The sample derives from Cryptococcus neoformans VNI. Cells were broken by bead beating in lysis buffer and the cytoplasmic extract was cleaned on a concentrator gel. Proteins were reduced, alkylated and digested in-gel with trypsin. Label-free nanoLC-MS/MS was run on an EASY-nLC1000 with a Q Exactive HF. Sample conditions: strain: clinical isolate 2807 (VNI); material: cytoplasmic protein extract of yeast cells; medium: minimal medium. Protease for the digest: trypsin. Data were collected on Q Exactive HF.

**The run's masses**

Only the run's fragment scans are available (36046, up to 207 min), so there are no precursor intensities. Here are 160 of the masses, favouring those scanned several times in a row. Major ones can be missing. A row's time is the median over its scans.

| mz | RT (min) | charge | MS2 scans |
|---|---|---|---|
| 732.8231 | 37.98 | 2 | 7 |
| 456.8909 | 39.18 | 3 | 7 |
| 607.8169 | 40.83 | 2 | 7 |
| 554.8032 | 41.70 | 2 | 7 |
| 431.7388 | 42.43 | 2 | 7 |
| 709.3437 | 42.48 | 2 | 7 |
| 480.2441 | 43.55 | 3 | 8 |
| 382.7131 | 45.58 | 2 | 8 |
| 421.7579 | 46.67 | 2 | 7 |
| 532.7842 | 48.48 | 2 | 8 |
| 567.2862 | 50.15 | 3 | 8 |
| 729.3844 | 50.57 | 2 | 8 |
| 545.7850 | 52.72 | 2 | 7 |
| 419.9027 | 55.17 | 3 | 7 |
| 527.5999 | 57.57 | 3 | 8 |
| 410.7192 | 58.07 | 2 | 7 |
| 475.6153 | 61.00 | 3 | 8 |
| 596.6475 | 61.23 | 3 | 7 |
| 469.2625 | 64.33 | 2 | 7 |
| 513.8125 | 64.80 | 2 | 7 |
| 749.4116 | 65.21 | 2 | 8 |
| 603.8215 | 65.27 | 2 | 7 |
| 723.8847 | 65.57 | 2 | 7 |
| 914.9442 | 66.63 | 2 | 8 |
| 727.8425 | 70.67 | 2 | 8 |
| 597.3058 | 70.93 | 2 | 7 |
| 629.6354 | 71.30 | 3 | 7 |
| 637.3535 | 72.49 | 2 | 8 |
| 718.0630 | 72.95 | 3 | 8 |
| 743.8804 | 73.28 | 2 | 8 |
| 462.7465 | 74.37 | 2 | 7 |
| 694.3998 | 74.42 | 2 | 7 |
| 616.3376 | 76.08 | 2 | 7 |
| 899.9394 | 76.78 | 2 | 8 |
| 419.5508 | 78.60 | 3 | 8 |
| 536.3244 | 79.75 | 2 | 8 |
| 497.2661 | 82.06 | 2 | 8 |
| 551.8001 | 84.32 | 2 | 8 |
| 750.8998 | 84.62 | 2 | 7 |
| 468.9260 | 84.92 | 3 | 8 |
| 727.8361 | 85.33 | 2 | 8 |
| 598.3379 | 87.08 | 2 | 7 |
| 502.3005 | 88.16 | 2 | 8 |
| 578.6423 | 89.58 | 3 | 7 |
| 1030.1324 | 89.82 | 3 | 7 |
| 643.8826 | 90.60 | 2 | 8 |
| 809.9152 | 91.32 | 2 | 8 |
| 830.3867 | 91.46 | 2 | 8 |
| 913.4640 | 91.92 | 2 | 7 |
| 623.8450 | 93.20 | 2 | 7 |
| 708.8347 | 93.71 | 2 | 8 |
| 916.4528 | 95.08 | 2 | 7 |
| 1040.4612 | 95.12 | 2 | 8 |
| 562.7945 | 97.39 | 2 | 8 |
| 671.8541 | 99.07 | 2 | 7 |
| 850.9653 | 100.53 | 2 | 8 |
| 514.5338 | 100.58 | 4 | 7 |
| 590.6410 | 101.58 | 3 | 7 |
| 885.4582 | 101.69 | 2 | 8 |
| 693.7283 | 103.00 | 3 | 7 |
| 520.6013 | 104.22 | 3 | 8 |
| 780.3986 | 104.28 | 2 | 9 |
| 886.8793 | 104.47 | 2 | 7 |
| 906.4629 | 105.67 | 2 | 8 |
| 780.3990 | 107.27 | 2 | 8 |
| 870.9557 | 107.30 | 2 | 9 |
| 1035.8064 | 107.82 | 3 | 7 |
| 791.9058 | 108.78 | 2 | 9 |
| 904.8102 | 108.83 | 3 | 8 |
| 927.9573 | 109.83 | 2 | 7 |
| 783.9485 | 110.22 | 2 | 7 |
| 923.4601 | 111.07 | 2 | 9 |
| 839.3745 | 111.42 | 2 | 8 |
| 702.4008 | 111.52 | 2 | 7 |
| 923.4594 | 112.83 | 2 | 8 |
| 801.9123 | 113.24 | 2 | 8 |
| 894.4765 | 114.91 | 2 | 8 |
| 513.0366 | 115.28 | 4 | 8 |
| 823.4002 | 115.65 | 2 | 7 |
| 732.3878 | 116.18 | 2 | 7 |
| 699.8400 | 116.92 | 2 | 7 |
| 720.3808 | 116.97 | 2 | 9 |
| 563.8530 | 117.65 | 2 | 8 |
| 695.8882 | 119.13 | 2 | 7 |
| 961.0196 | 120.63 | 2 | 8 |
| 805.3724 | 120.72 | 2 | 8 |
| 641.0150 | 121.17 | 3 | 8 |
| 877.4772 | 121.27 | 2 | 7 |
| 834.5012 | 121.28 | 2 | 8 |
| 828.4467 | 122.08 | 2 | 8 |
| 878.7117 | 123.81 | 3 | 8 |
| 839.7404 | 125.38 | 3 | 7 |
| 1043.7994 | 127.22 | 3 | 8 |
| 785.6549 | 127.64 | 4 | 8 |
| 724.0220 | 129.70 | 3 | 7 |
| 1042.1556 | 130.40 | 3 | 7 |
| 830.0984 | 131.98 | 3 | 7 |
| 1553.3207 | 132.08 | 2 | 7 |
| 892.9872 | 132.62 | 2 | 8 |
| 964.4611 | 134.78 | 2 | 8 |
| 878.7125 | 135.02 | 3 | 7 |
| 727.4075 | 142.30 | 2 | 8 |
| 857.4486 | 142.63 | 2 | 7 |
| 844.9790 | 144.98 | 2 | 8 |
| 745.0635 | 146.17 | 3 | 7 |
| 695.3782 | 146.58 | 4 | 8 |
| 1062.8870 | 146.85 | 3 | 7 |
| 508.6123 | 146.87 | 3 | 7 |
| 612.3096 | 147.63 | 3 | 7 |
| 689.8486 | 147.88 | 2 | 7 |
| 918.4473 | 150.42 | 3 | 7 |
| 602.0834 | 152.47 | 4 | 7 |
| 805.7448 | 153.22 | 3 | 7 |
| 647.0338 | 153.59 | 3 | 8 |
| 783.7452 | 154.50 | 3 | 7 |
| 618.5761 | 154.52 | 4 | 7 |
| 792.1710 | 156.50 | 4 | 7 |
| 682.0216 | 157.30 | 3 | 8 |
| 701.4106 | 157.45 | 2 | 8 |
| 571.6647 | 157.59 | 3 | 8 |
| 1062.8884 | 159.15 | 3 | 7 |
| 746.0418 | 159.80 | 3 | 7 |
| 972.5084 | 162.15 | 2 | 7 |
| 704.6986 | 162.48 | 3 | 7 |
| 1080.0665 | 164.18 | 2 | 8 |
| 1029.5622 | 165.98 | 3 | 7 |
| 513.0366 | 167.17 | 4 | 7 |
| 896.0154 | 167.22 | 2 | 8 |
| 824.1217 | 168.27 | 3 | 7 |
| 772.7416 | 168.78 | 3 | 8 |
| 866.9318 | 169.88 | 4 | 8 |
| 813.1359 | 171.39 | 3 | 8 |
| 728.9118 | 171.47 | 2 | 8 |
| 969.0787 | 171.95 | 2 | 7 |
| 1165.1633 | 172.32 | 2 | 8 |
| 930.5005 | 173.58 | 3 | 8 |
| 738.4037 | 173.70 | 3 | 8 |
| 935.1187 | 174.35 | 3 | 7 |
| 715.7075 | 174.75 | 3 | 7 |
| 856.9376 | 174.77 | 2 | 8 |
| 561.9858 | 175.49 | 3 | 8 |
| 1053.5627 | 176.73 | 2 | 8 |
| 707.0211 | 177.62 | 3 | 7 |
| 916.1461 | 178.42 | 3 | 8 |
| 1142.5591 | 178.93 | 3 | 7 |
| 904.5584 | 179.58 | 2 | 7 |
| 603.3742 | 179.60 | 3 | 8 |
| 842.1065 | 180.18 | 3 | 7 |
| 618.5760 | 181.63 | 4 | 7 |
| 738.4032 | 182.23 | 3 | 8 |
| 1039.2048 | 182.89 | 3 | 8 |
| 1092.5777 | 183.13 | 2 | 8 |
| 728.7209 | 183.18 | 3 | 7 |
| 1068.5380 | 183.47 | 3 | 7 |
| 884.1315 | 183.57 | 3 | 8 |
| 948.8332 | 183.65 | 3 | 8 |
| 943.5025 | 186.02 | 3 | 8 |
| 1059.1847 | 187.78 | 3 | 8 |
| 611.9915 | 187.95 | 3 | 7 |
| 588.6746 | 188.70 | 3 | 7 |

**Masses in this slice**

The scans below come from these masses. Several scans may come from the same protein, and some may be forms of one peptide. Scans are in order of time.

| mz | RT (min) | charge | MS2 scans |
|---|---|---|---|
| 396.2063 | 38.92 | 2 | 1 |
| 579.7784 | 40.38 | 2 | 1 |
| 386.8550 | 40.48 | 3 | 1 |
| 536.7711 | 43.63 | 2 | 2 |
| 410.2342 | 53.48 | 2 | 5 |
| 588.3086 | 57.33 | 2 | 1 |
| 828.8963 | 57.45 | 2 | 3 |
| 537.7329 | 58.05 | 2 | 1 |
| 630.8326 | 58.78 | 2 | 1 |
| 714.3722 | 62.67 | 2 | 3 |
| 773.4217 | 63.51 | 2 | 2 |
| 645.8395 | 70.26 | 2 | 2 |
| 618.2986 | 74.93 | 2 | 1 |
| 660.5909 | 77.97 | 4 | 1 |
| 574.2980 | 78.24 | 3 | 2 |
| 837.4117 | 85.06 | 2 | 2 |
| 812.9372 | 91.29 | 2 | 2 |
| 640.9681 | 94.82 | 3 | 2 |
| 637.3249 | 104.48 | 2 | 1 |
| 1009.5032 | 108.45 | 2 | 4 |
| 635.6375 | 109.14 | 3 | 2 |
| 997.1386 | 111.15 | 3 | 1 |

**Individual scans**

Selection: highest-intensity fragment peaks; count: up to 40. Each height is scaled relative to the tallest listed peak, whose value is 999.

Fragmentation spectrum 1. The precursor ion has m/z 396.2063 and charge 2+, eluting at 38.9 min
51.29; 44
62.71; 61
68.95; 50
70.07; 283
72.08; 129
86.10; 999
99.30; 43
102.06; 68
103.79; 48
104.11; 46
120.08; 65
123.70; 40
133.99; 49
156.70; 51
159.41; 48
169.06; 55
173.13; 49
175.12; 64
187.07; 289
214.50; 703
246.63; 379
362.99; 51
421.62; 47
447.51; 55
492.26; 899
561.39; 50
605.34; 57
Top hit: EGLPGYR
Assignment confidence: high, 90%
From: Glutamate synthase [NADH] (CNAG_04862, J9VXJ9)
Ions assigned:
y1	175.12
y4	492.26
y4 2+	246.63
y5	605.34
b2	187.07
b2-H2O	169.06
a1	102.06
imm. P	70.07
imm. L/I	86.10

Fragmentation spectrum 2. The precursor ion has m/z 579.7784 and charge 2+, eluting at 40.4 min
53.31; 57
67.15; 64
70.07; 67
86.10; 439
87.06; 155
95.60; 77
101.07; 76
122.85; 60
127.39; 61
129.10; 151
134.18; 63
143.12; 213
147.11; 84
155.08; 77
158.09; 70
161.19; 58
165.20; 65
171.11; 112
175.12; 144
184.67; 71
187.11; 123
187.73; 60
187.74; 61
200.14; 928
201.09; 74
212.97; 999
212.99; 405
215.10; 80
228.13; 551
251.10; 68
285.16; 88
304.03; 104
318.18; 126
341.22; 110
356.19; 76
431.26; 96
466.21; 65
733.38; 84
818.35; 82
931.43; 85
Top hit: NILC[+57.0215]NMTHR
Assignment confidence: high, 90%
From: Glutamate synthase [NADH] (CNAG_04862, J9VXJ9)
Ions assigned:
y1	175.12
y6	818.35
y7	931.43
y7 2+	466.21
b2	228.13
b3	341.22
y1-NH3	158.09
a1	87.06
a2	200.14
imm. L/I	86.10

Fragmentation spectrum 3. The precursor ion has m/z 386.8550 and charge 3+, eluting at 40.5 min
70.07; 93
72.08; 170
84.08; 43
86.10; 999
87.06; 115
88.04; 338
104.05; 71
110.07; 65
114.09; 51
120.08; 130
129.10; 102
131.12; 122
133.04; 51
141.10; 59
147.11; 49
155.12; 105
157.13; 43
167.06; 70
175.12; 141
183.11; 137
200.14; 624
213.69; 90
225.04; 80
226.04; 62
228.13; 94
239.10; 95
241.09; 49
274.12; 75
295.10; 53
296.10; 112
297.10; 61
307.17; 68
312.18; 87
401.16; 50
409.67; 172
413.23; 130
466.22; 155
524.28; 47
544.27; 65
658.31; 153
Same neutral mass as scan 2, in a different charge state and at about the same time. The peaks in common include scan 2's b2, y1 and y7 2+.
Top hit: NILC[+57.0215]NMTHR
Assignment confidence: very high, 99%
From: Glutamate synthase [NADH] (CNAG_04862, J9VXJ9)
Ions assigned:
y1	175.12
y2	312.18
y3	413.23
y4	544.27
y5	658.31
y6 2+	409.67
y7 2+	466.22
b2	228.13
y6-NH3 2+	401.16
a1	87.06
a2	200.14
int LC[+57.0215]	274.12
imm. L/I	86.10
imm. M	104.05
imm. H	110.07
imm. C(cam)	133.04

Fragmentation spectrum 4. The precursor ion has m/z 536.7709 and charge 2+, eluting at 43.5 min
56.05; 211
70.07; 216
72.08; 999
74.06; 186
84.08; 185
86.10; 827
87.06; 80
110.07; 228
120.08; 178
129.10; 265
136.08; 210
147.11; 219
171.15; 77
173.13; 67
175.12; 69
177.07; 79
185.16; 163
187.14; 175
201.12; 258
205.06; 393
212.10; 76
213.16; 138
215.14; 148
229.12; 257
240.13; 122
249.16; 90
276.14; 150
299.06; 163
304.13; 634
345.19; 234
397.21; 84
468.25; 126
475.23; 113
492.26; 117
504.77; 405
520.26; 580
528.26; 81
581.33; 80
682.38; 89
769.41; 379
Top hit: M[+15.9949]GVSTLASYK
Assignment confidence: very high, 99%
From: Glutamate synthase [NADH] (CNAG_04862, J9VXJ9)
Ions assigned:
y1	147.11
y3	397.21
y4	468.25
y5	581.33
y6	682.38
y7	769.41
b2	205.06
b3	304.13
y1-H2O	129.10
b3-CH4SO	240.13
a2	177.07
a3	276.14
precursor-CH4SO 2+	504.77
precursor-NH3 2+	528.26
int TL-CO	187.14
int TL	215.14
imm. V	72.08
imm. T	74.06
imm. K-NH3	84.08
imm. L/I	86.10
imm. Y	136.08

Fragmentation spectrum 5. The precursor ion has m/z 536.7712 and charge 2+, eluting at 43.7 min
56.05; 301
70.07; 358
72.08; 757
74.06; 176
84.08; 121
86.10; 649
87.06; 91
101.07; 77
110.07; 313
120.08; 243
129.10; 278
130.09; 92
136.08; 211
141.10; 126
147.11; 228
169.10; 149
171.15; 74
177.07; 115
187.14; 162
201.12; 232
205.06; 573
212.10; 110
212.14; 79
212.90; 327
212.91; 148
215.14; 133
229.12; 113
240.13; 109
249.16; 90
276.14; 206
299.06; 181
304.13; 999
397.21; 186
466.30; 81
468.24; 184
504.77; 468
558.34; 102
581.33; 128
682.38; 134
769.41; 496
Same precursor as scan 4 and at about the same time. Recurring here: that scan's b2, b3, y1, y3, y4, y5, y6 and y7.
Top hit: M[+15.9949]GVSTLASYK
Assignment confidence: very high, 99%
From: Glutamate synthase [NADH] (CNAG_04862, J9VXJ9)
Ions assigned:
y1	147.11
y3	397.21
y4	468.24
y5	581.33
y6	682.38
y7	769.41
b2	205.06
b3	304.13
y1-H2O	129.10
y1-NH3	130.09
b3-CH4SO	240.13
a2	177.07
a3	276.14
precursor-CH4SO 2+	504.77
int TL-CO	187.14
int TL	215.14
imm. V	72.08
imm. T	74.06
imm. K-NH3	84.08
imm. L/I	86.10
imm. Y	136.08

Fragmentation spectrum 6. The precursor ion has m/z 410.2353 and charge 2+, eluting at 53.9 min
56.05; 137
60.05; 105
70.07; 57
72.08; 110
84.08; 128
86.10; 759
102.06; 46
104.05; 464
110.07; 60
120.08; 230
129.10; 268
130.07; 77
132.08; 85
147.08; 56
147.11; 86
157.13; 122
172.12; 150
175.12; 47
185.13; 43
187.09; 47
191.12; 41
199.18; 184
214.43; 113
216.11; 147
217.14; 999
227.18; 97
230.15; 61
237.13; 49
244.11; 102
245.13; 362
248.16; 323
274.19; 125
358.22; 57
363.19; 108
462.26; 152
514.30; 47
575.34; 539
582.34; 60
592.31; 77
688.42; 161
Top hit: MLLVDTK
Assignment confidence: very high, 99%
From: Glutamate synthase [NADH] (CNAG_04862, J9VXJ9)
Ions assigned:
y1	147.11
y2	248.16
y3	363.19
y4	462.26
y5	575.34
y6	688.42
b2	245.13
b3	358.22
y1-H2O	129.10
y2-H2O	230.15
a2	217.14
int LL-CO	199.18
int LL	227.18
imm. V	72.08
imm. K-NH3	84.08
imm. L/I	86.10
imm. M	104.05

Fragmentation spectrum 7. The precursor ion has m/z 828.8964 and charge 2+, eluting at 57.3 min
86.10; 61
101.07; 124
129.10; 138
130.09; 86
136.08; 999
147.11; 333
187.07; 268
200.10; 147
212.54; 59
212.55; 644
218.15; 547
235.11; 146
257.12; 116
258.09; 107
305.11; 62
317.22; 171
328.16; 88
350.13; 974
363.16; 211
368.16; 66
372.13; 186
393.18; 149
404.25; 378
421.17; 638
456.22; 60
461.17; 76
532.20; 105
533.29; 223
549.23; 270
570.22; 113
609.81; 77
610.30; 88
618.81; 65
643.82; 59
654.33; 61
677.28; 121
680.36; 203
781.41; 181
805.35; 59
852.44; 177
Top hit: GEYAQQQATFESVAK
Assignment confidence: very high, 99%
From: Glutamate synthase [NADH] (CNAG_04862, J9VXJ9)
Ions assigned:
y1	147.11
y2	218.15
y3	317.22
y4	404.25
y5	533.29
y6	680.36
y7	781.41
y8	852.44
y11 2+	618.81
y12 2+	654.33
b2	187.07
b3	350.13
b4	421.17
b5	549.23
b6	677.28
b7	805.35
y1-H2O	129.10
y1-NH3	130.09
y11-H2O 2+	609.81
y11-NH3 2+	610.30
b5-NH3	532.20
a4	393.18
int AQ	200.10
int YA	235.11
int QQ	257.12
int AQQ	328.16
int YAQ	363.16
int AQQQ	456.22
imm. Q	101.07
imm. Y	136.08

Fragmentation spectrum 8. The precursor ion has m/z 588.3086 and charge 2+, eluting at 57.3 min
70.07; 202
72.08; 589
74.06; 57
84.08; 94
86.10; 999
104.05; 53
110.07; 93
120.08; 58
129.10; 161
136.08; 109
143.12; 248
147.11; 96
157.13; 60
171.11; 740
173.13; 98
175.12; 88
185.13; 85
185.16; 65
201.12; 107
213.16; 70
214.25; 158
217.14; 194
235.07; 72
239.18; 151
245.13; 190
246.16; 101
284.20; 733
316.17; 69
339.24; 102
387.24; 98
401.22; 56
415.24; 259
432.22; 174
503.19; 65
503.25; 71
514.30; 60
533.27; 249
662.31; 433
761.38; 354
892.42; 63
Top hit: VALMVETGEAR
Assignment confidence: very high, 99%
From: Glutamate synthase [NADH] (CNAG_04862, J9VXJ9)
Ions assigned:
y1	175.12
y2	246.16
y4	432.22
y5	533.27
y6	662.31
y7	761.38
y8	892.42
y9 2+	503.25
b2	171.11
b3	284.20
b4	415.24
b5	514.30
a2	143.12
a4	387.24
int AL-CO	157.13
int AL	185.13
int LM-CO	217.14
int LM	245.13
int ALM	316.17
imm. V	72.08
imm. T	74.06
imm. L/I	86.10
imm. M	104.05

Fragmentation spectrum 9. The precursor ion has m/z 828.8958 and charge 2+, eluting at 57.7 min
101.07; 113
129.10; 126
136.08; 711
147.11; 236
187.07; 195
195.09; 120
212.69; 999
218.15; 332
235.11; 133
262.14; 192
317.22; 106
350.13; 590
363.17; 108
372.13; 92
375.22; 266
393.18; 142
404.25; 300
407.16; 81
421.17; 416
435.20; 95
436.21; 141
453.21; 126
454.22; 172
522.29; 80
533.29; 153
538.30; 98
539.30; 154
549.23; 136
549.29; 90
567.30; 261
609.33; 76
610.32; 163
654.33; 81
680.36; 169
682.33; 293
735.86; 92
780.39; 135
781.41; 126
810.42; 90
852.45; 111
The same precursor as scan 7 and at about the same time. The peaks in common include that scan's y2, y3, y4, y5, y6, y7, y8 and y12 2+.
Top hit: GEYAQQQATFESVAK
Assignment confidence: very high, 99%
From: Glutamate synthase [NADH] (CNAG_04862, J9VXJ9)
Ions assigned:
y1	147.11
y2	218.15
y3	317.22
y4	404.25
y5	533.29
y6	680.36
y7	781.41
y8	852.45
y12 2+	654.33
y13 2+	735.86
b2	187.07
b3	350.13
b4	421.17
b5	549.23
y1-H2O	129.10
a4	393.18
int YA	235.11
int YAQ	363.17
imm. Q	101.07
imm. Y	136.08

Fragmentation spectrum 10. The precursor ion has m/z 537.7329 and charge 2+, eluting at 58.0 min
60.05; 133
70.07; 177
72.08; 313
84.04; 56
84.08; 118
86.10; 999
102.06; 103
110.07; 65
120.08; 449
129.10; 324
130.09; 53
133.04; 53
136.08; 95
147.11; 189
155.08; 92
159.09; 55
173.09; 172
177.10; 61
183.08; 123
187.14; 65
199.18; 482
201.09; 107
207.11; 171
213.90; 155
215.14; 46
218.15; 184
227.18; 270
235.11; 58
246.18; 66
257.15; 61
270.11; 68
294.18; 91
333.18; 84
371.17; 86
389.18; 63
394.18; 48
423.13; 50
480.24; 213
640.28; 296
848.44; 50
Top hit: EASFC[+57.0215]FDAK
Assignment confidence: very high, 99%
From: Glutamate synthase [NADH] (CNAG_04862, J9VXJ9)
Ions assigned:
y1	147.11
y2	218.15
y3	333.18
y4	480.24
y5	640.28
y6 2+	394.18
b2	201.09
y1-H2O	129.10
y1-NH3	130.09
b2-H2O	183.08
b3-H2O	270.11
a1	102.06
a2	173.09
int C[+57.0215]FD	423.13
imm. S	60.05
imm. E-H2O	84.04
imm. K-NH3	84.08
imm. F	120.08
imm. C(cam)	133.04

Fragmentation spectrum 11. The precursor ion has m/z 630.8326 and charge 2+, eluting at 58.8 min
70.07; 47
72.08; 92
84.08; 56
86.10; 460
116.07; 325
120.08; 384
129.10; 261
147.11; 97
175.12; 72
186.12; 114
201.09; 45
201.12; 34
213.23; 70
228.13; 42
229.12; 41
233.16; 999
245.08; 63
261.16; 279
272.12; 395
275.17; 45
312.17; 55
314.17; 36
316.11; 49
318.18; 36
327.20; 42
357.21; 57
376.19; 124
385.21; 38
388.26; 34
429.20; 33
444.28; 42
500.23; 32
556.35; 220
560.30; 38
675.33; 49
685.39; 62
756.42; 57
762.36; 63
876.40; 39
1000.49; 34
Top hit: FIDEAEPALQK
Assignment confidence: high, 90%
From: Glutamate synthase [NADH] (CNAG_04862, J9VXJ9)
Ions assigned:
y1	147.11
y2	275.17
y3	388.26
y5	556.35
y6	685.39
y7	756.42
y9	1000.49
b2	261.16
b3	376.19
y1-H2O	129.10
a2	233.16
int EA	201.09
int ID-CO	201.12
int ID	229.12
int DE	245.08
int DEA	316.11
int IDEA	429.20
imm. P	70.07
imm. K-NH3	84.08
imm. L/I	86.10
imm. F	120.08

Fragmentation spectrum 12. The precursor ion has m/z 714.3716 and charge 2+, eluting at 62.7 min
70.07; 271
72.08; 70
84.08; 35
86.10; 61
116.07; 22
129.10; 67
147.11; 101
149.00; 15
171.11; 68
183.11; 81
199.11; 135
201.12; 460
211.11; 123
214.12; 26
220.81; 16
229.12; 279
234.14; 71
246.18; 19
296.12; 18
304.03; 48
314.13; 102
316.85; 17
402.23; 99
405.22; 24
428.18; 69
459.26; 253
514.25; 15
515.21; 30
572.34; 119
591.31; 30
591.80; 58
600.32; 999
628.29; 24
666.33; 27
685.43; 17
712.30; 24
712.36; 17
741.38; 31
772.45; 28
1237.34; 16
Top hit: EVPTDNSILGPASK
Assignment confidence: very high, 99%
From: Glutamate synthase [NADH] (CNAG_04862, J9VXJ9)
Ions assigned:
y1	147.11
y2	234.14
y4	402.23
y5	459.26
y6	572.34
y7	685.43
y8	772.45
y12 2+	600.32
b2	229.12
y1-H2O	129.10
y12-H2O 2+	591.31
y12-NH3 2+	591.80
b2-H2O	211.11
a2	201.12
int LG	171.11
int PT	199.11
int PTD-H2O	296.12
int PTD	314.13
int PTDN	428.18
int PTDNS	515.21
int PTDNSI	628.29
imm. P	70.07
imm. V	72.08
imm. K-NH3	84.08
imm. L/I	86.10

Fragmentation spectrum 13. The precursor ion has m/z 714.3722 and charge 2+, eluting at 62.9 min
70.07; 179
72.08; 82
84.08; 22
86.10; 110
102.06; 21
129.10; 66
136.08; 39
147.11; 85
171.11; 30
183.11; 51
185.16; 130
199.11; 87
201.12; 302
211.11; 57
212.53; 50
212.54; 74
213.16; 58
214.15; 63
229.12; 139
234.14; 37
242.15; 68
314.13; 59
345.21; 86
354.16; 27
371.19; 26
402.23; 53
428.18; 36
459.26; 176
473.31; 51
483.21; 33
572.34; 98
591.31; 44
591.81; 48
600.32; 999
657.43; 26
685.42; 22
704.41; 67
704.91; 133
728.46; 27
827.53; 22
Same precursor as scan 12 and at about the same time. Shared peaks include that scan's b2, y1, y2, y4, y5, y6, y7 and y12 2+.
Top hit: EVPTDNSILGPASK
Assignment confidence: very high, 99%
From: Glutamate synthase [NADH] (CNAG_04862, J9VXJ9)
Ions assigned:
y1	147.11
y2	234.14
y4	402.23
y5	459.26
y6	572.34
y7	685.42
y12 2+	600.32
b2	229.12
y1-H2O	129.10
y12-H2O 2+	591.31
y12-NH3 2+	591.81
b2-H2O	211.11
a1	102.06
a2	201.12
int LG	171.11
int PT	199.11
int PTD	314.13
int PTDN	428.18
imm. P	70.07
imm. V	72.08
imm. K-NH3	84.08
imm. L/I	86.10
Probable co-eluting peptide: QLEEVVAAIKPTK, charge 2, m/z 713.42; its peaks: b2 242.15, y3 345.21, b3 371.19, y4 473.31, y6 657.43, y7 728.46, y8 827.53

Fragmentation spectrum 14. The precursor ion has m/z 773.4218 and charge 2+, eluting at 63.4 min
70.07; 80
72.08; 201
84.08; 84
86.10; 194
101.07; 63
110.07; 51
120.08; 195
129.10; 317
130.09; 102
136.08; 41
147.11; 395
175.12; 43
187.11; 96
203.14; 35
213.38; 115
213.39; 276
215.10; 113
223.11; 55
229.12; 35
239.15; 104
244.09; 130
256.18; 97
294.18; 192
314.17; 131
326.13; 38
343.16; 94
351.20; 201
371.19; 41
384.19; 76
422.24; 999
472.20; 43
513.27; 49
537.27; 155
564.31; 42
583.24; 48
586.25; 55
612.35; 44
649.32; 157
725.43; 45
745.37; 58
Top hit: VRQEVINAVDAGFK
Assignment confidence: very high, 99%
From: Glutamate synthase [NADH] (CNAG_04862, J9VXJ9)
Ions assigned:
y1	147.11
y2	294.18
y3	351.20
y4	422.24
y5	537.27
b2	256.18
b4	513.27
b5	612.35
b6	725.43
y1-H2O	129.10
y1-NH3	130.09
b2-NH3	239.15
int VD-CO	187.11
int VD	215.10
int EV	229.12
int DAG	244.09
int VDAG	343.16
imm. V	72.08
imm. K-NH3	84.08
imm. L/I	86.10
imm. Q	101.07
imm. F	120.08

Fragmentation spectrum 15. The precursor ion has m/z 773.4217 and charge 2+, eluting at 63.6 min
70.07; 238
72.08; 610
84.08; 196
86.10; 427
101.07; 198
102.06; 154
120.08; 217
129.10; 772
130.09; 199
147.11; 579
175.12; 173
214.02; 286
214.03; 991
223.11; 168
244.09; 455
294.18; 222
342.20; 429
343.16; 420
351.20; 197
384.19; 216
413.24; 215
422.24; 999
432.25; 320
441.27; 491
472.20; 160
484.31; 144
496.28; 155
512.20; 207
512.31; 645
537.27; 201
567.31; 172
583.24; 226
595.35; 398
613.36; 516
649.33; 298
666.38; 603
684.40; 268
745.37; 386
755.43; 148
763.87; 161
The same precursor as scan 14 and at about the same time. Shared peaks include that scan's y1, y2, y3, y4 and y5.
Top hit: VRQEVINAVDAGFK
Assignment confidence: high, 90%
From: Glutamate synthase [NADH] (CNAG_04862, J9VXJ9)
Ions assigned:
y1	147.11
y2	294.18
y3	351.20
y4	422.24
y5	537.27
y1-H2O	129.10
y1-NH3	130.09
int DAG	244.09
int EVI	342.20
int VDAG	343.16
imm. V	72.08
imm. K-NH3	84.08
imm. L/I	86.10
imm. Q	101.07
imm. E	102.06
imm. F	120.08

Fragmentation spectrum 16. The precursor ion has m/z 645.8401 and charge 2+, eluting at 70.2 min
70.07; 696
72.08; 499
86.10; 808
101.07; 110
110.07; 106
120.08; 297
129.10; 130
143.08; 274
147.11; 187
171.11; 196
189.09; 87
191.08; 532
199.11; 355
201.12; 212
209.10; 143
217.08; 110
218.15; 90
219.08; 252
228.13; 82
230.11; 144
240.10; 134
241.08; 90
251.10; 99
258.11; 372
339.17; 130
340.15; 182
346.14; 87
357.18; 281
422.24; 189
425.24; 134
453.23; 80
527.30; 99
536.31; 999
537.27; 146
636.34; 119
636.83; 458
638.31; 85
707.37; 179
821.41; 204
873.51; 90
Compared with scan 15, this peptide measures about 255.16 Da lighter. Shared peaks include that scan's y1, y4 and y5.
Top hit: QEVINAVDAGFK
Assignment confidence: very high, 99%
From: Glutamate synthase [NADH] (CNAG_04862, J9VXJ9)
Ions assigned:
y1	147.11
y4	422.24
y5	537.27
y6	636.34
y7	707.37
y8	821.41
b2	258.11
b3	357.18
y1-H2O	129.10
b2-H2O	240.10
b2-NH3	241.08
b3-H2O	339.17
b3-NH3	340.15
b4-NH3	453.23
b6-NH3	638.31
a1	101.07
a2	230.11
precursor-H2O 2+	636.83
int AV	171.11
int IN	228.13
imm. V	72.08
imm. L/I	86.10
imm. F	120.08

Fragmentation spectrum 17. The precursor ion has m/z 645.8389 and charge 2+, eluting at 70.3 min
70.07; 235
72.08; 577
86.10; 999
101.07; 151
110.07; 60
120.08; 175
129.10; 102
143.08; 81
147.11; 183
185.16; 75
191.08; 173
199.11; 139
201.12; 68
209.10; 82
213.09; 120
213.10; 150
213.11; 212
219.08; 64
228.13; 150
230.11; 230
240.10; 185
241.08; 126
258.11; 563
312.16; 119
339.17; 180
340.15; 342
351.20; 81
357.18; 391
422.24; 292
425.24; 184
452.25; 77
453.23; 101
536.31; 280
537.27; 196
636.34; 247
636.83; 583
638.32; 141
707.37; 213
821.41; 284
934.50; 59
Same precursor as scan 16 and at about the same time. Shared peaks include that scan's b2, b3, y1, y4, y5, y6, y7 and y8.
Top hit: QEVINAVDAGFK
Assignment confidence: very high, 99%
From: Glutamate synthase [NADH] (CNAG_04862, J9VXJ9)
Ions assigned:
y1	147.11
y3	351.20
y4	422.24
y5	537.27
y6	636.34
y7	707.37
y8	821.41
y9	934.50
b2	258.11
b3	357.18
y1-H2O	129.10
b2-H2O	240.10
b2-NH3	241.08
b3-H2O	339.17
b3-NH3	340.15
b4-H2O	452.25
b4-NH3	453.23
b6-NH3	638.32
a1	101.07
a2	230.11
precursor-H2O 2+	636.83
int IN	228.13
imm. V	72.08
imm. L/I	86.10
imm. F	120.08

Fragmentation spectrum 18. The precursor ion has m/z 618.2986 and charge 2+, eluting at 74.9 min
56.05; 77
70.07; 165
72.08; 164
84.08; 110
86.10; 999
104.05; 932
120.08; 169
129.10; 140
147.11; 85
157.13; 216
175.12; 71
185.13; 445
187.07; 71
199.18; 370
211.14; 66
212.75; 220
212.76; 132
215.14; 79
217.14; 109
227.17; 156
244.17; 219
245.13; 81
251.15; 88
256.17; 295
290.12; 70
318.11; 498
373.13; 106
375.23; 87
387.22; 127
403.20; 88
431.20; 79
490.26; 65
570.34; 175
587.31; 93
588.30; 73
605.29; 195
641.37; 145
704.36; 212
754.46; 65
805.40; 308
Top hit: ADMLTVDDSLR
Assignment confidence: very high, 99%
From: Glutamate synthase [NADH] (CNAG_04862, J9VXJ9)
Ions assigned:
y1	175.12
y3	375.23
y4	490.26
y5	605.29
y6	704.36
y7	805.40
y7 2+	403.20
b2	187.07
b3	318.11
b4	431.20
a3	290.12
int LT	215.14
int ML-CO	217.14
int ML	245.13
imm. V	72.08
imm. L/I	86.10
imm. M	104.05
Probable co-eluting peptide: ALAVQLAPQGIR, charge 2, m/z 618.87; its peaks: b2 185.13, b3 256.17, y5 570.34, y6 641.37, y7 754.46

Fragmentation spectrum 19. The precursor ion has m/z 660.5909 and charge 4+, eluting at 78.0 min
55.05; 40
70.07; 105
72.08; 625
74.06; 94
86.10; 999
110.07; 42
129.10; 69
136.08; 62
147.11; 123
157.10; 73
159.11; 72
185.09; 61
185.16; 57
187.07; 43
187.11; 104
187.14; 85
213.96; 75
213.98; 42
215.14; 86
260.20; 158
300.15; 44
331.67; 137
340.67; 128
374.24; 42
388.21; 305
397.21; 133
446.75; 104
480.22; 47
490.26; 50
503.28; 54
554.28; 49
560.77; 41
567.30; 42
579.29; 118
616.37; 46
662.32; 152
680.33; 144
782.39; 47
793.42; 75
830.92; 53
Top hit: HSTPGVTLVSPPPHHDIYSIEDLK
Assignment confidence: high, 90%
From: Glutamate synthase [NADH] (CNAG_04862, J9VXJ9)
Ions assigned:
y1	147.11
y1 2+	74.06
y2	260.20
y13 2+	782.39
y14 2+	830.92
y14 3+	554.28
b5	480.22
b6	579.29
b7	680.33
b7 2+	340.67
b8	793.42
b8 2+	397.21
b9 2+	446.75
b10 2+	490.26
y1-H2O	129.10
b7-H2O	662.32
b7-H2O 2+	331.67
b8-H2O 2+	388.21
int GV	157.10
int VS-CO	159.11
int SP	185.09
int VS	187.11
int TL-CO	187.14
int TL	215.14
imm. P	70.07
imm. V	72.08
imm. L/I	86.10
imm. H	110.07
imm. Y	136.08

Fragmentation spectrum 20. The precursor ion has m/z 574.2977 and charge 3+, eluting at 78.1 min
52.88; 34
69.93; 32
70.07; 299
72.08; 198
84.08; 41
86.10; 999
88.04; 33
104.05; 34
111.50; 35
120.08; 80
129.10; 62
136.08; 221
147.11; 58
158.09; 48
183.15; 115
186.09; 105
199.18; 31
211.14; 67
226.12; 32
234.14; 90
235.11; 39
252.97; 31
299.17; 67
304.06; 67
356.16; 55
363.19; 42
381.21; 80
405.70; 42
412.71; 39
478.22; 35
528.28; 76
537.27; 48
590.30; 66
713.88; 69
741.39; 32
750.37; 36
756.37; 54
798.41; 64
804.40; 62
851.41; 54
Top hit: LPGQGHYAVGNVFFSK
Assignment confidence: very high, 99%
From: Glutamate synthase [NADH] (CNAG_04862, J9VXJ9)
Ions assigned:
y1	147.11
y2	234.14
y3	381.21
y4	528.28
y6	741.39
y7	798.41
y15 2+	804.40
b2	211.14
b6	590.30
b8 2+	412.71
y1-H2O	129.10
a2	183.15
int GQ-CO	158.09
int GQ	186.09
int YA	235.11
imm. P	70.07
imm. V	72.08
imm. K-NH3	84.08
imm. L/I	86.10
imm. F	120.08
imm. Y	136.08

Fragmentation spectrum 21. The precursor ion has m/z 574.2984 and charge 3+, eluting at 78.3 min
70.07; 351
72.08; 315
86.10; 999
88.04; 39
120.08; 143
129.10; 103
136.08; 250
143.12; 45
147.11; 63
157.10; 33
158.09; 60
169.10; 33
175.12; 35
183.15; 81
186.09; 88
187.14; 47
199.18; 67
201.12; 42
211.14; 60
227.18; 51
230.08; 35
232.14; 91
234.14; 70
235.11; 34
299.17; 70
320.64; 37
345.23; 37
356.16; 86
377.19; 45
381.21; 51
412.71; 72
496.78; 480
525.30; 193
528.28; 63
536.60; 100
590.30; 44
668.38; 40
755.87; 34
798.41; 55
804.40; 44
Same precursor as scan 20 and at about the same time. Shared peaks include that scan's b6, b8 2+, y1, y2, y3, y4, y7 and y15 2+.
Top hit: LPGQGHYAVGNVFFSK
Assignment confidence: very high, 99%
From: Glutamate synthase [NADH] (CNAG_04862, J9VXJ9)
Ions assigned:
y1	147.11
y2	234.14
y3	381.21
y4	528.28
y7	798.41
y14 2+	755.87
y15 2+	804.40
y15 3+	536.60
b2	211.14
b6	590.30
b7 2+	377.19
b8 2+	412.71
y1-H2O	129.10
a2	183.15
int VG	157.10
int GQ-CO	158.09
int GQ	186.09
int YA	235.11
imm. P	70.07
imm. V	72.08
imm. L/I	86.10
imm. F	120.08
imm. Y	136.08

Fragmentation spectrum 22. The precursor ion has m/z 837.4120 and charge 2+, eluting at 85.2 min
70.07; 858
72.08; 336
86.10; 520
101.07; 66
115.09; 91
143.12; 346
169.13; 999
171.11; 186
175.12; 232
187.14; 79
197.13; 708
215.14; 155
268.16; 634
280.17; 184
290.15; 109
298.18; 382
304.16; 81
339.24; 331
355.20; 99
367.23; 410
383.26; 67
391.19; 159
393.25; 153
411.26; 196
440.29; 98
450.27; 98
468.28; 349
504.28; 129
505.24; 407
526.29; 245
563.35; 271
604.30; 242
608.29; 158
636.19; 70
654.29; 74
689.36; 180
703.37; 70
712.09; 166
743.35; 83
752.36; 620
Top hit: GLPVTIDC[+57.0215]DVVNTDR
Assignment confidence: very high, 99%
From: Glutamate synthase [NADH] (CNAG_04862, J9VXJ9)
Ions assigned:
y1	175.12
y2	290.15
y3	391.19
y4	505.24
y5	604.30
y6	703.37
y11 2+	654.29
y13 2+	752.36
b2	171.11
b3	268.16
b4	367.23
b5	468.28
y13-H2O 2+	743.35
b5-H2O	450.27
b6-H2O	563.35
a2	143.12
a4	339.24
a5	440.29
int PV-CO	169.13
int TI-CO	187.14
int PV	197.13
int TI	215.14
int PVT-H2O	280.17
int PVT	298.18
int LPVT	411.26
int PVTID	526.29
imm. P	70.07
imm. V	72.08
imm. L/I	86.10

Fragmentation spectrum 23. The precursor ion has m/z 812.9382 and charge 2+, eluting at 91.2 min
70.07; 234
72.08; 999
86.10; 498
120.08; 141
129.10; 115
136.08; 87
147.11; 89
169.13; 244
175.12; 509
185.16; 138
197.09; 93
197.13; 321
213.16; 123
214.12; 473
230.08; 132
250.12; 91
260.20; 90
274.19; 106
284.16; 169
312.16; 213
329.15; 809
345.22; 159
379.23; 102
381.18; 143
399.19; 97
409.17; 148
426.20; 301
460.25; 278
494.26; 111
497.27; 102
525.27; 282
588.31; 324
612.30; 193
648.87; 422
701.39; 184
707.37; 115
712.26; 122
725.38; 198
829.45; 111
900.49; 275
Top hit: VNDPVSIAQLQDAVR
Assignment confidence: very high, 99%
From: Glutamate synthase [NADH] (CNAG_04862, J9VXJ9)
Ions assigned:
y1	175.12
y2	274.19
y3	345.22
y4	460.25
y5	588.31
y6	701.39
y7	829.45
y8	900.49
y12 2+	648.87
b2	214.12
b3	329.15
b4	426.20
b5	525.27
b6	612.30
b7	725.38
b2-NH3	197.09
b4-NH3	409.17
b7-H2O	707.37
a5	497.27
int PV-CO	169.13
int PV	197.13
int ND	230.08
int PVS	284.16
int DPV	312.16
int DPVS	399.19
imm. P	70.07
imm. V	72.08
imm. L/I	86.10

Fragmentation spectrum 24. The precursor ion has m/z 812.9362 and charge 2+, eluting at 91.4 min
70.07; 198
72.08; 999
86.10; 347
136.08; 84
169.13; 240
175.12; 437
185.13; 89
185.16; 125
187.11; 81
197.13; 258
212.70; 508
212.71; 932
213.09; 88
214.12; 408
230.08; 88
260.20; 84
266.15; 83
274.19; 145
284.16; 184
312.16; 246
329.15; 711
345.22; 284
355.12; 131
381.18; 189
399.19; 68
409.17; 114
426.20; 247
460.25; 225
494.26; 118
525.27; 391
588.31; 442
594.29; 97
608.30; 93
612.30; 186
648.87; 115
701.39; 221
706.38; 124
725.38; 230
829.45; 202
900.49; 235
Same precursor as scan 23 and at about the same time. Shared peaks include that scan's y2, y3, y4, y5, y6, y7, y8 and y12 2+.
Top hit: VNDPVSIAQLQDAVR
Assignment confidence: very high, 99%
From: Glutamate synthase [NADH] (CNAG_04862, J9VXJ9)
Ions assigned:
y1	175.12
y2	274.19
y3	345.22
y4	460.25
y5	588.31
y6	701.39
y7	829.45
y8	900.49
y12 2+	648.87
y13 2+	706.38
b2	214.12
b3	329.15
b4	426.20
b5	525.27
b6	612.30
b7	725.38
b4-NH3	409.17
b6-H2O	594.29
int PV-CO	169.13
int IA	185.13
int VS	187.11
int PV	197.13
int DP	213.09
int ND	230.08
int PVS-H2O	266.15
int PVS	284.16
int DPV	312.16
int DPVS	399.19
imm. P	70.07
imm. V	72.08
imm. L/I	86.10

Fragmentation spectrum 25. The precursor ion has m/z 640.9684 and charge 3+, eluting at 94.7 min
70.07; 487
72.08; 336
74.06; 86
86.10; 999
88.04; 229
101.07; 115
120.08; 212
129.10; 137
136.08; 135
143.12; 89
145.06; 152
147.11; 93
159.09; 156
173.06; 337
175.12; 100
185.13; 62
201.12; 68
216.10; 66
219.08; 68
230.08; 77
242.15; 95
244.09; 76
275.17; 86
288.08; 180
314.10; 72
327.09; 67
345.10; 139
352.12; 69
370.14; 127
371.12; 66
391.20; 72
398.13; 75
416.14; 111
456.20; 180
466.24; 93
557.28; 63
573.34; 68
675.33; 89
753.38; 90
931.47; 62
Top hit: DGDGAGVM[+15.9949]TGIPHDFFIR
Assignment confidence: high, 90%
From: Glutamate synthase [NADH] (CNAG_04862, J9VXJ9)
Ions assigned:
y1	175.12
y7	931.47
y7 2+	466.24
y11 2+	675.33
y13 2+	753.38
b2	173.06
b3	288.08
b4	345.10
b5	416.14
b4-H2O	327.09
b5-H2O	398.13
a1	88.04
a2	145.06
int GDG	230.08
int DGA	244.09
imm. P	70.07
imm. V	72.08
imm. T	74.06
imm. L/I	86.10
imm. F	120.08

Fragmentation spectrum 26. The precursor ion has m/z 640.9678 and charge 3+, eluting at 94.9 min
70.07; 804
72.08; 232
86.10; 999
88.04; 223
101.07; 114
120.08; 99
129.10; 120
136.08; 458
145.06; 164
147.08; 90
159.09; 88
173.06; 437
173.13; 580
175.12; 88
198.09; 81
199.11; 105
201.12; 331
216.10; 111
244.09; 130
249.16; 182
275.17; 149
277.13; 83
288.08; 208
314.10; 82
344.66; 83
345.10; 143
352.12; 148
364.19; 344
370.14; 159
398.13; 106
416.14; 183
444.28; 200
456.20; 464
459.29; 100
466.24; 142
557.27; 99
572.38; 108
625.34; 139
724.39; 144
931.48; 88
Same precursor as scan 25 and at about the same time. The peaks in common include scan 25's b2, b3, b4, b5, y1, y7 and y7 2+.
Top hit: DGDGAGVM[+15.9949]TGIPHDFFIR
Assignment confidence: high, 90%
From: Glutamate synthase [NADH] (CNAG_04862, J9VXJ9)
Ions assigned:
y1	175.12
y7	931.48
y7 2+	466.24
b2	173.06
b3	288.08
b4	345.10
b5	416.14
b5-H2O	398.13
a1	88.04
a2	145.06
int DGA	244.09
imm. P	70.07
imm. V	72.08
imm. L/I	86.10
imm. F	120.08

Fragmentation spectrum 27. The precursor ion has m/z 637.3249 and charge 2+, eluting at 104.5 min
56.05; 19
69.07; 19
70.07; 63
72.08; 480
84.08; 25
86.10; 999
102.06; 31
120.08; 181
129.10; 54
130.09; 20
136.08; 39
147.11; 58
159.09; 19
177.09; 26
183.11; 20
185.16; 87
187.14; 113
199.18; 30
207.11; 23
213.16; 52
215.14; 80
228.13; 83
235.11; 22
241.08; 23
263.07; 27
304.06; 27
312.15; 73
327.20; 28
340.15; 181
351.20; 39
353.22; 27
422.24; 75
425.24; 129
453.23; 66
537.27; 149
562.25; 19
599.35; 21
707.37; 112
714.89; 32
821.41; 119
Against scan 17, this peptide measures about 17.03 Da lighter. The peaks in common include scan 17's y1, y3, y4, y5, y7 and y8. Moved by the same mass: that scan's b2 to 241.08, b3 to 340.15.
Top hit: [-17.0265]-QEVINAVDAGFK
Assignment confidence: very high, 99%
From: Glutamate synthase [NADH] (CNAG_04862, J9VXJ9)
Ions assigned:
y1	147.11
y3	351.20
y4	422.24
y5	537.27
y7	707.37
y8	821.41
b2	241.08
b3	340.15
b4	453.23
y1-H2O	129.10
y1-NH3	130.09
a3	312.15
a4	425.24
int VI-CO	185.16
int VI	213.16
int IN	228.13
int VIN	327.20
imm. V	72.08
imm. K-NH3	84.08
imm. L/I	86.10
imm. E	102.06
imm. F	120.08

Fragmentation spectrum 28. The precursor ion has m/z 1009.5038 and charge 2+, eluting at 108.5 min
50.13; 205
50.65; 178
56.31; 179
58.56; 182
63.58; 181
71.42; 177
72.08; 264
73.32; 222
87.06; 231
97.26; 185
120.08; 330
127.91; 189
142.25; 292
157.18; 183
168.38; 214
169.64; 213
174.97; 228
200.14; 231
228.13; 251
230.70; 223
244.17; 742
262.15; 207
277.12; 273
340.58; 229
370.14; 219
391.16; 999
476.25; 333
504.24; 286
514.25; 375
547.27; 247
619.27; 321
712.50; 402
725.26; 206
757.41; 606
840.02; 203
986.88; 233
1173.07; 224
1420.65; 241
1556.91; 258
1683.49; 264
Top hit: FENIDVSLDEVPLSTDPK
Assignment confidence: high, 90%
From: Glutamate synthase [NADH] (CNAG_04862, J9VXJ9)
Ions assigned:
y2	244.17
y5	547.27
y7	757.41
b2	277.12
b3	391.16
b4	504.24
b5	619.27
a4	476.25
int PLSTD	514.25
imm. V	72.08
imm. N	87.06
imm. F	120.08

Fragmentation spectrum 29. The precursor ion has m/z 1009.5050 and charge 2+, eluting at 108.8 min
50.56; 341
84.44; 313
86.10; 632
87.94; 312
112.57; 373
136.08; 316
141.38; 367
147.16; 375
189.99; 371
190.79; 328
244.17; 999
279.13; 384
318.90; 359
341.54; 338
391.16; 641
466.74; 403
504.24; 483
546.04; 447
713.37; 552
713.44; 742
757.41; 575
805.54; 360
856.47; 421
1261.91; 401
The same precursor as scan 28 and at about the same time. The peaks in common include that scan's b3, b4, y2 and y7.
Top hit: FENIDVSLDEVPLSTDPK
Assignment confidence: high, 90%
From: Glutamate synthase [NADH] (CNAG_04862, J9VXJ9)
Ions assigned:
y2	244.17
y7	757.41
y8	856.47
b3	391.16
b4	504.24
imm. L/I	86.10

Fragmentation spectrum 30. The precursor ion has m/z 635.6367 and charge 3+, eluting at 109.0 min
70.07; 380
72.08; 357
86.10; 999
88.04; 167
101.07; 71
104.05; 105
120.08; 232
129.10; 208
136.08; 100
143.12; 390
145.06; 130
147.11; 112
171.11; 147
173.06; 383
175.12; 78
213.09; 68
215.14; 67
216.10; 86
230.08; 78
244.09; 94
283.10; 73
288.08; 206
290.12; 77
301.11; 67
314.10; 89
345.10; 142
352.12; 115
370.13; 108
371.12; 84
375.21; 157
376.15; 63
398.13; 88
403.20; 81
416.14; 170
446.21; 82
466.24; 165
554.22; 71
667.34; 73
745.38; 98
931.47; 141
Relative to scan 26, the neutral mass is about 15.99 Da lighter. The peaks in common include that scan's b2, b3, b4, b5, y1, y7 and y7 2+.
Top hit: DGDGAGVMTGIPHDFFIR
Assignment confidence: high, 90%
From: Glutamate synthase [NADH] (CNAG_04862, J9VXJ9)
Ions assigned:
y1	175.12
y7	931.47
y7 2+	466.24
y11 2+	667.34
y13 2+	745.38
b2	173.06
b3	288.08
b4	345.10
b5	416.14
b5-H2O	398.13
b7-H2O	554.22
a1	88.04
a2	145.06
int GI-CO	143.12
int GI	171.11
int GDG	230.08
int DGA	244.09
int MTG	290.12
int GDGA	301.11
int MTGI	403.20
imm. P	70.07
imm. V	72.08
imm. L/I	86.10
imm. M	104.05
imm. F	120.08

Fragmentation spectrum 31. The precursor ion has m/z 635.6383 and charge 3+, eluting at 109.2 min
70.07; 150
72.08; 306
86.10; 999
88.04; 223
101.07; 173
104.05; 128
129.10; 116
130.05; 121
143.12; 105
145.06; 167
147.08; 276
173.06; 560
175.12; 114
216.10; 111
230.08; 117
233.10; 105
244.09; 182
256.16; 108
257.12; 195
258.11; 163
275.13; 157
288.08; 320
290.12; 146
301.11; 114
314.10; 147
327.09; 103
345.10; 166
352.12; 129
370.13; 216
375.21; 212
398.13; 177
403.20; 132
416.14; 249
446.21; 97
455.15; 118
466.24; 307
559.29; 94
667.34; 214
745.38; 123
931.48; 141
Same precursor as scan 30 and at about the same time. Shared peaks include scan 30's b3, b4, b5, y1, y7, y7 2+, y11 2+ and y13 2+.
Top hit: DGDGAGVMTGIPHDFFIR
Assignment confidence: high, 90%
From: Glutamate synthase [NADH] (CNAG_04862, J9VXJ9)
Ions assigned:
y1	175.12
y7	931.48
y7 2+	466.24
y11 2+	667.34
y13 2+	745.38
b2	173.06
b3	288.08
b4	345.10
b5	416.14
b4-H2O	327.09
b5-H2O	398.13
b6-H2O	455.15
a1	88.04
a2	145.06
int GDG	230.08
int MT	233.10
int DGA	244.09
int MTG	290.12
int GDGA	301.11
int MTGI	403.20
imm. P	70.07
imm. V	72.08
imm. L/I	86.10
imm. M	104.05

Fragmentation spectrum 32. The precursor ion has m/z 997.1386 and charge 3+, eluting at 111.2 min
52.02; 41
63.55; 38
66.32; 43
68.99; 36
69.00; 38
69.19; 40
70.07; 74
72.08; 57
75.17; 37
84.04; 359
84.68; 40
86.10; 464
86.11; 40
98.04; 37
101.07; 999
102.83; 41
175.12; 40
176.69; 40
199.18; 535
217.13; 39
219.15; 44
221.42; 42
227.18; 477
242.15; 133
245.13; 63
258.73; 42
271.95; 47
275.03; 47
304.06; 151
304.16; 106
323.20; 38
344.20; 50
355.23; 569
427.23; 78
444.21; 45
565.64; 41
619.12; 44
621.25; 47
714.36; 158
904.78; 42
Top hit: ILQPFVVLEEHYGPGQDSQDGNFDER
Assignment confidence: low, 60%
From: Glutamate synthase [NADH] (CNAG_04862, J9VXJ9), if the peptide is right
Ions assigned:
y1	175.12
y2	304.16
b2	227.18
b3	355.23
a2	199.18
int PF-CO	217.13
int LQ	242.15
int PF	245.13
int PFV	344.20
imm. P	70.07
imm. V	72.08
imm. E-H2O	84.04
imm. L/I	86.10
imm. Q	101.07

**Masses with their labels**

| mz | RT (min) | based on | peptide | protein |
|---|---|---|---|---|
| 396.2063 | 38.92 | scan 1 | EGLPGYR | Glutamate synthase [NADH] (J9VXJ9) |
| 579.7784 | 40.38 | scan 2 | NILC[+57.0215]NMTHR | Glutamate synthase [NADH] (J9VXJ9) |
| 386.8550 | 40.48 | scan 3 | NILC[+57.0215]NMTHR | Glutamate synthase [NADH] (J9VXJ9) |
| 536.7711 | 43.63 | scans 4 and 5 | M[+15.9949]GVSTLASYK | Glutamate synthase [NADH] (J9VXJ9) |
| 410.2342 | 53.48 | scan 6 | MLLVDTK | Glutamate synthase [NADH] (J9VXJ9) |
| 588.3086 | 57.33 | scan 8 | VALMVETGEAR | Glutamate synthase [NADH] (J9VXJ9) |
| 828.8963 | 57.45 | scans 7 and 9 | GEYAQQQATFESVAK | Glutamate synthase [NADH] (J9VXJ9) |
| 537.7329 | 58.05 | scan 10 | EASFC[+57.0215]FDAK | Glutamate synthase [NADH] (J9VXJ9) |
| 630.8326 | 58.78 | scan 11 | FIDEAEPALQK | Glutamate synthase [NADH] (J9VXJ9) |
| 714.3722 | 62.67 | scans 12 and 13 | EVPTDNSILGPASK | Glutamate synthase [NADH] (J9VXJ9) |
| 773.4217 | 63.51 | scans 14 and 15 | VRQEVINAVDAGFK | Glutamate synthase [NADH] (J9VXJ9) |
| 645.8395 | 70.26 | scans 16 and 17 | QEVINAVDAGFK | Glutamate synthase [NADH] (J9VXJ9) |
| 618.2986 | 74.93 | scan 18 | ADMLTVDDSLR | Glutamate synthase [NADH] (J9VXJ9) |
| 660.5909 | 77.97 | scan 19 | HSTPGVTLVSPPPHHDIYSIEDLK | Glutamate synthase [NADH] (J9VXJ9) |
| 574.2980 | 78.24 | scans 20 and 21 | LPGQGHYAVGNVFFSK | Glutamate synthase [NADH] (J9VXJ9) |
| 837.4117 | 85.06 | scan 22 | GLPVTIDC[+57.0215]DVVNTDR | Glutamate synthase [NADH] (J9VXJ9) |
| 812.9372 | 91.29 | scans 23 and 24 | VNDPVSIAQLQDAVR | Glutamate synthase [NADH] (J9VXJ9) |
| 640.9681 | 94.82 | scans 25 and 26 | DGDGAGVM[+15.9949]TGIPHDFFIR | Glutamate synthase [NADH] (J9VXJ9) |
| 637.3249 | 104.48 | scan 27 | [-17.0265]-QEVINAVDAGFK | Glutamate synthase [NADH] (J9VXJ9) |
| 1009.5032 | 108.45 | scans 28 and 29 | FENIDVSLDEVPLSTDPK | Glutamate synthase [NADH] (J9VXJ9) |
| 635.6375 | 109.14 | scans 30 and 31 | DGDGAGVMTGIPHDFFIR | Glutamate synthase [NADH] (J9VXJ9) |
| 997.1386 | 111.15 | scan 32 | ILQPFVVLEEHYGPGQDSQDGNFDER (uncertain) | Glutamate synthase [NADH] (J9VXJ9), if the peptide is right |

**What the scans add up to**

- Scans 1, 2, 3, 4, 5, 6, 7, 8, 9, 10, 11, 12, 13, 14, 15, 16, 17, 18, 19, 20, 21, 22, 23, 24, 25, 26, 27, 28, 29, 30 and 31: 18 peptides of Glutamate synthase [NADH] (CNAG_04862, J9VXJ9). These scans cover residues 24-32, 41-98, 109-122, 400-406, 447-464, 595-601, 607-620, 658-668, 730-739, 812-826, 1002-1025, 1209-1219 and 1262-1287 of its 2135 residues. Scan 32 may belong here too.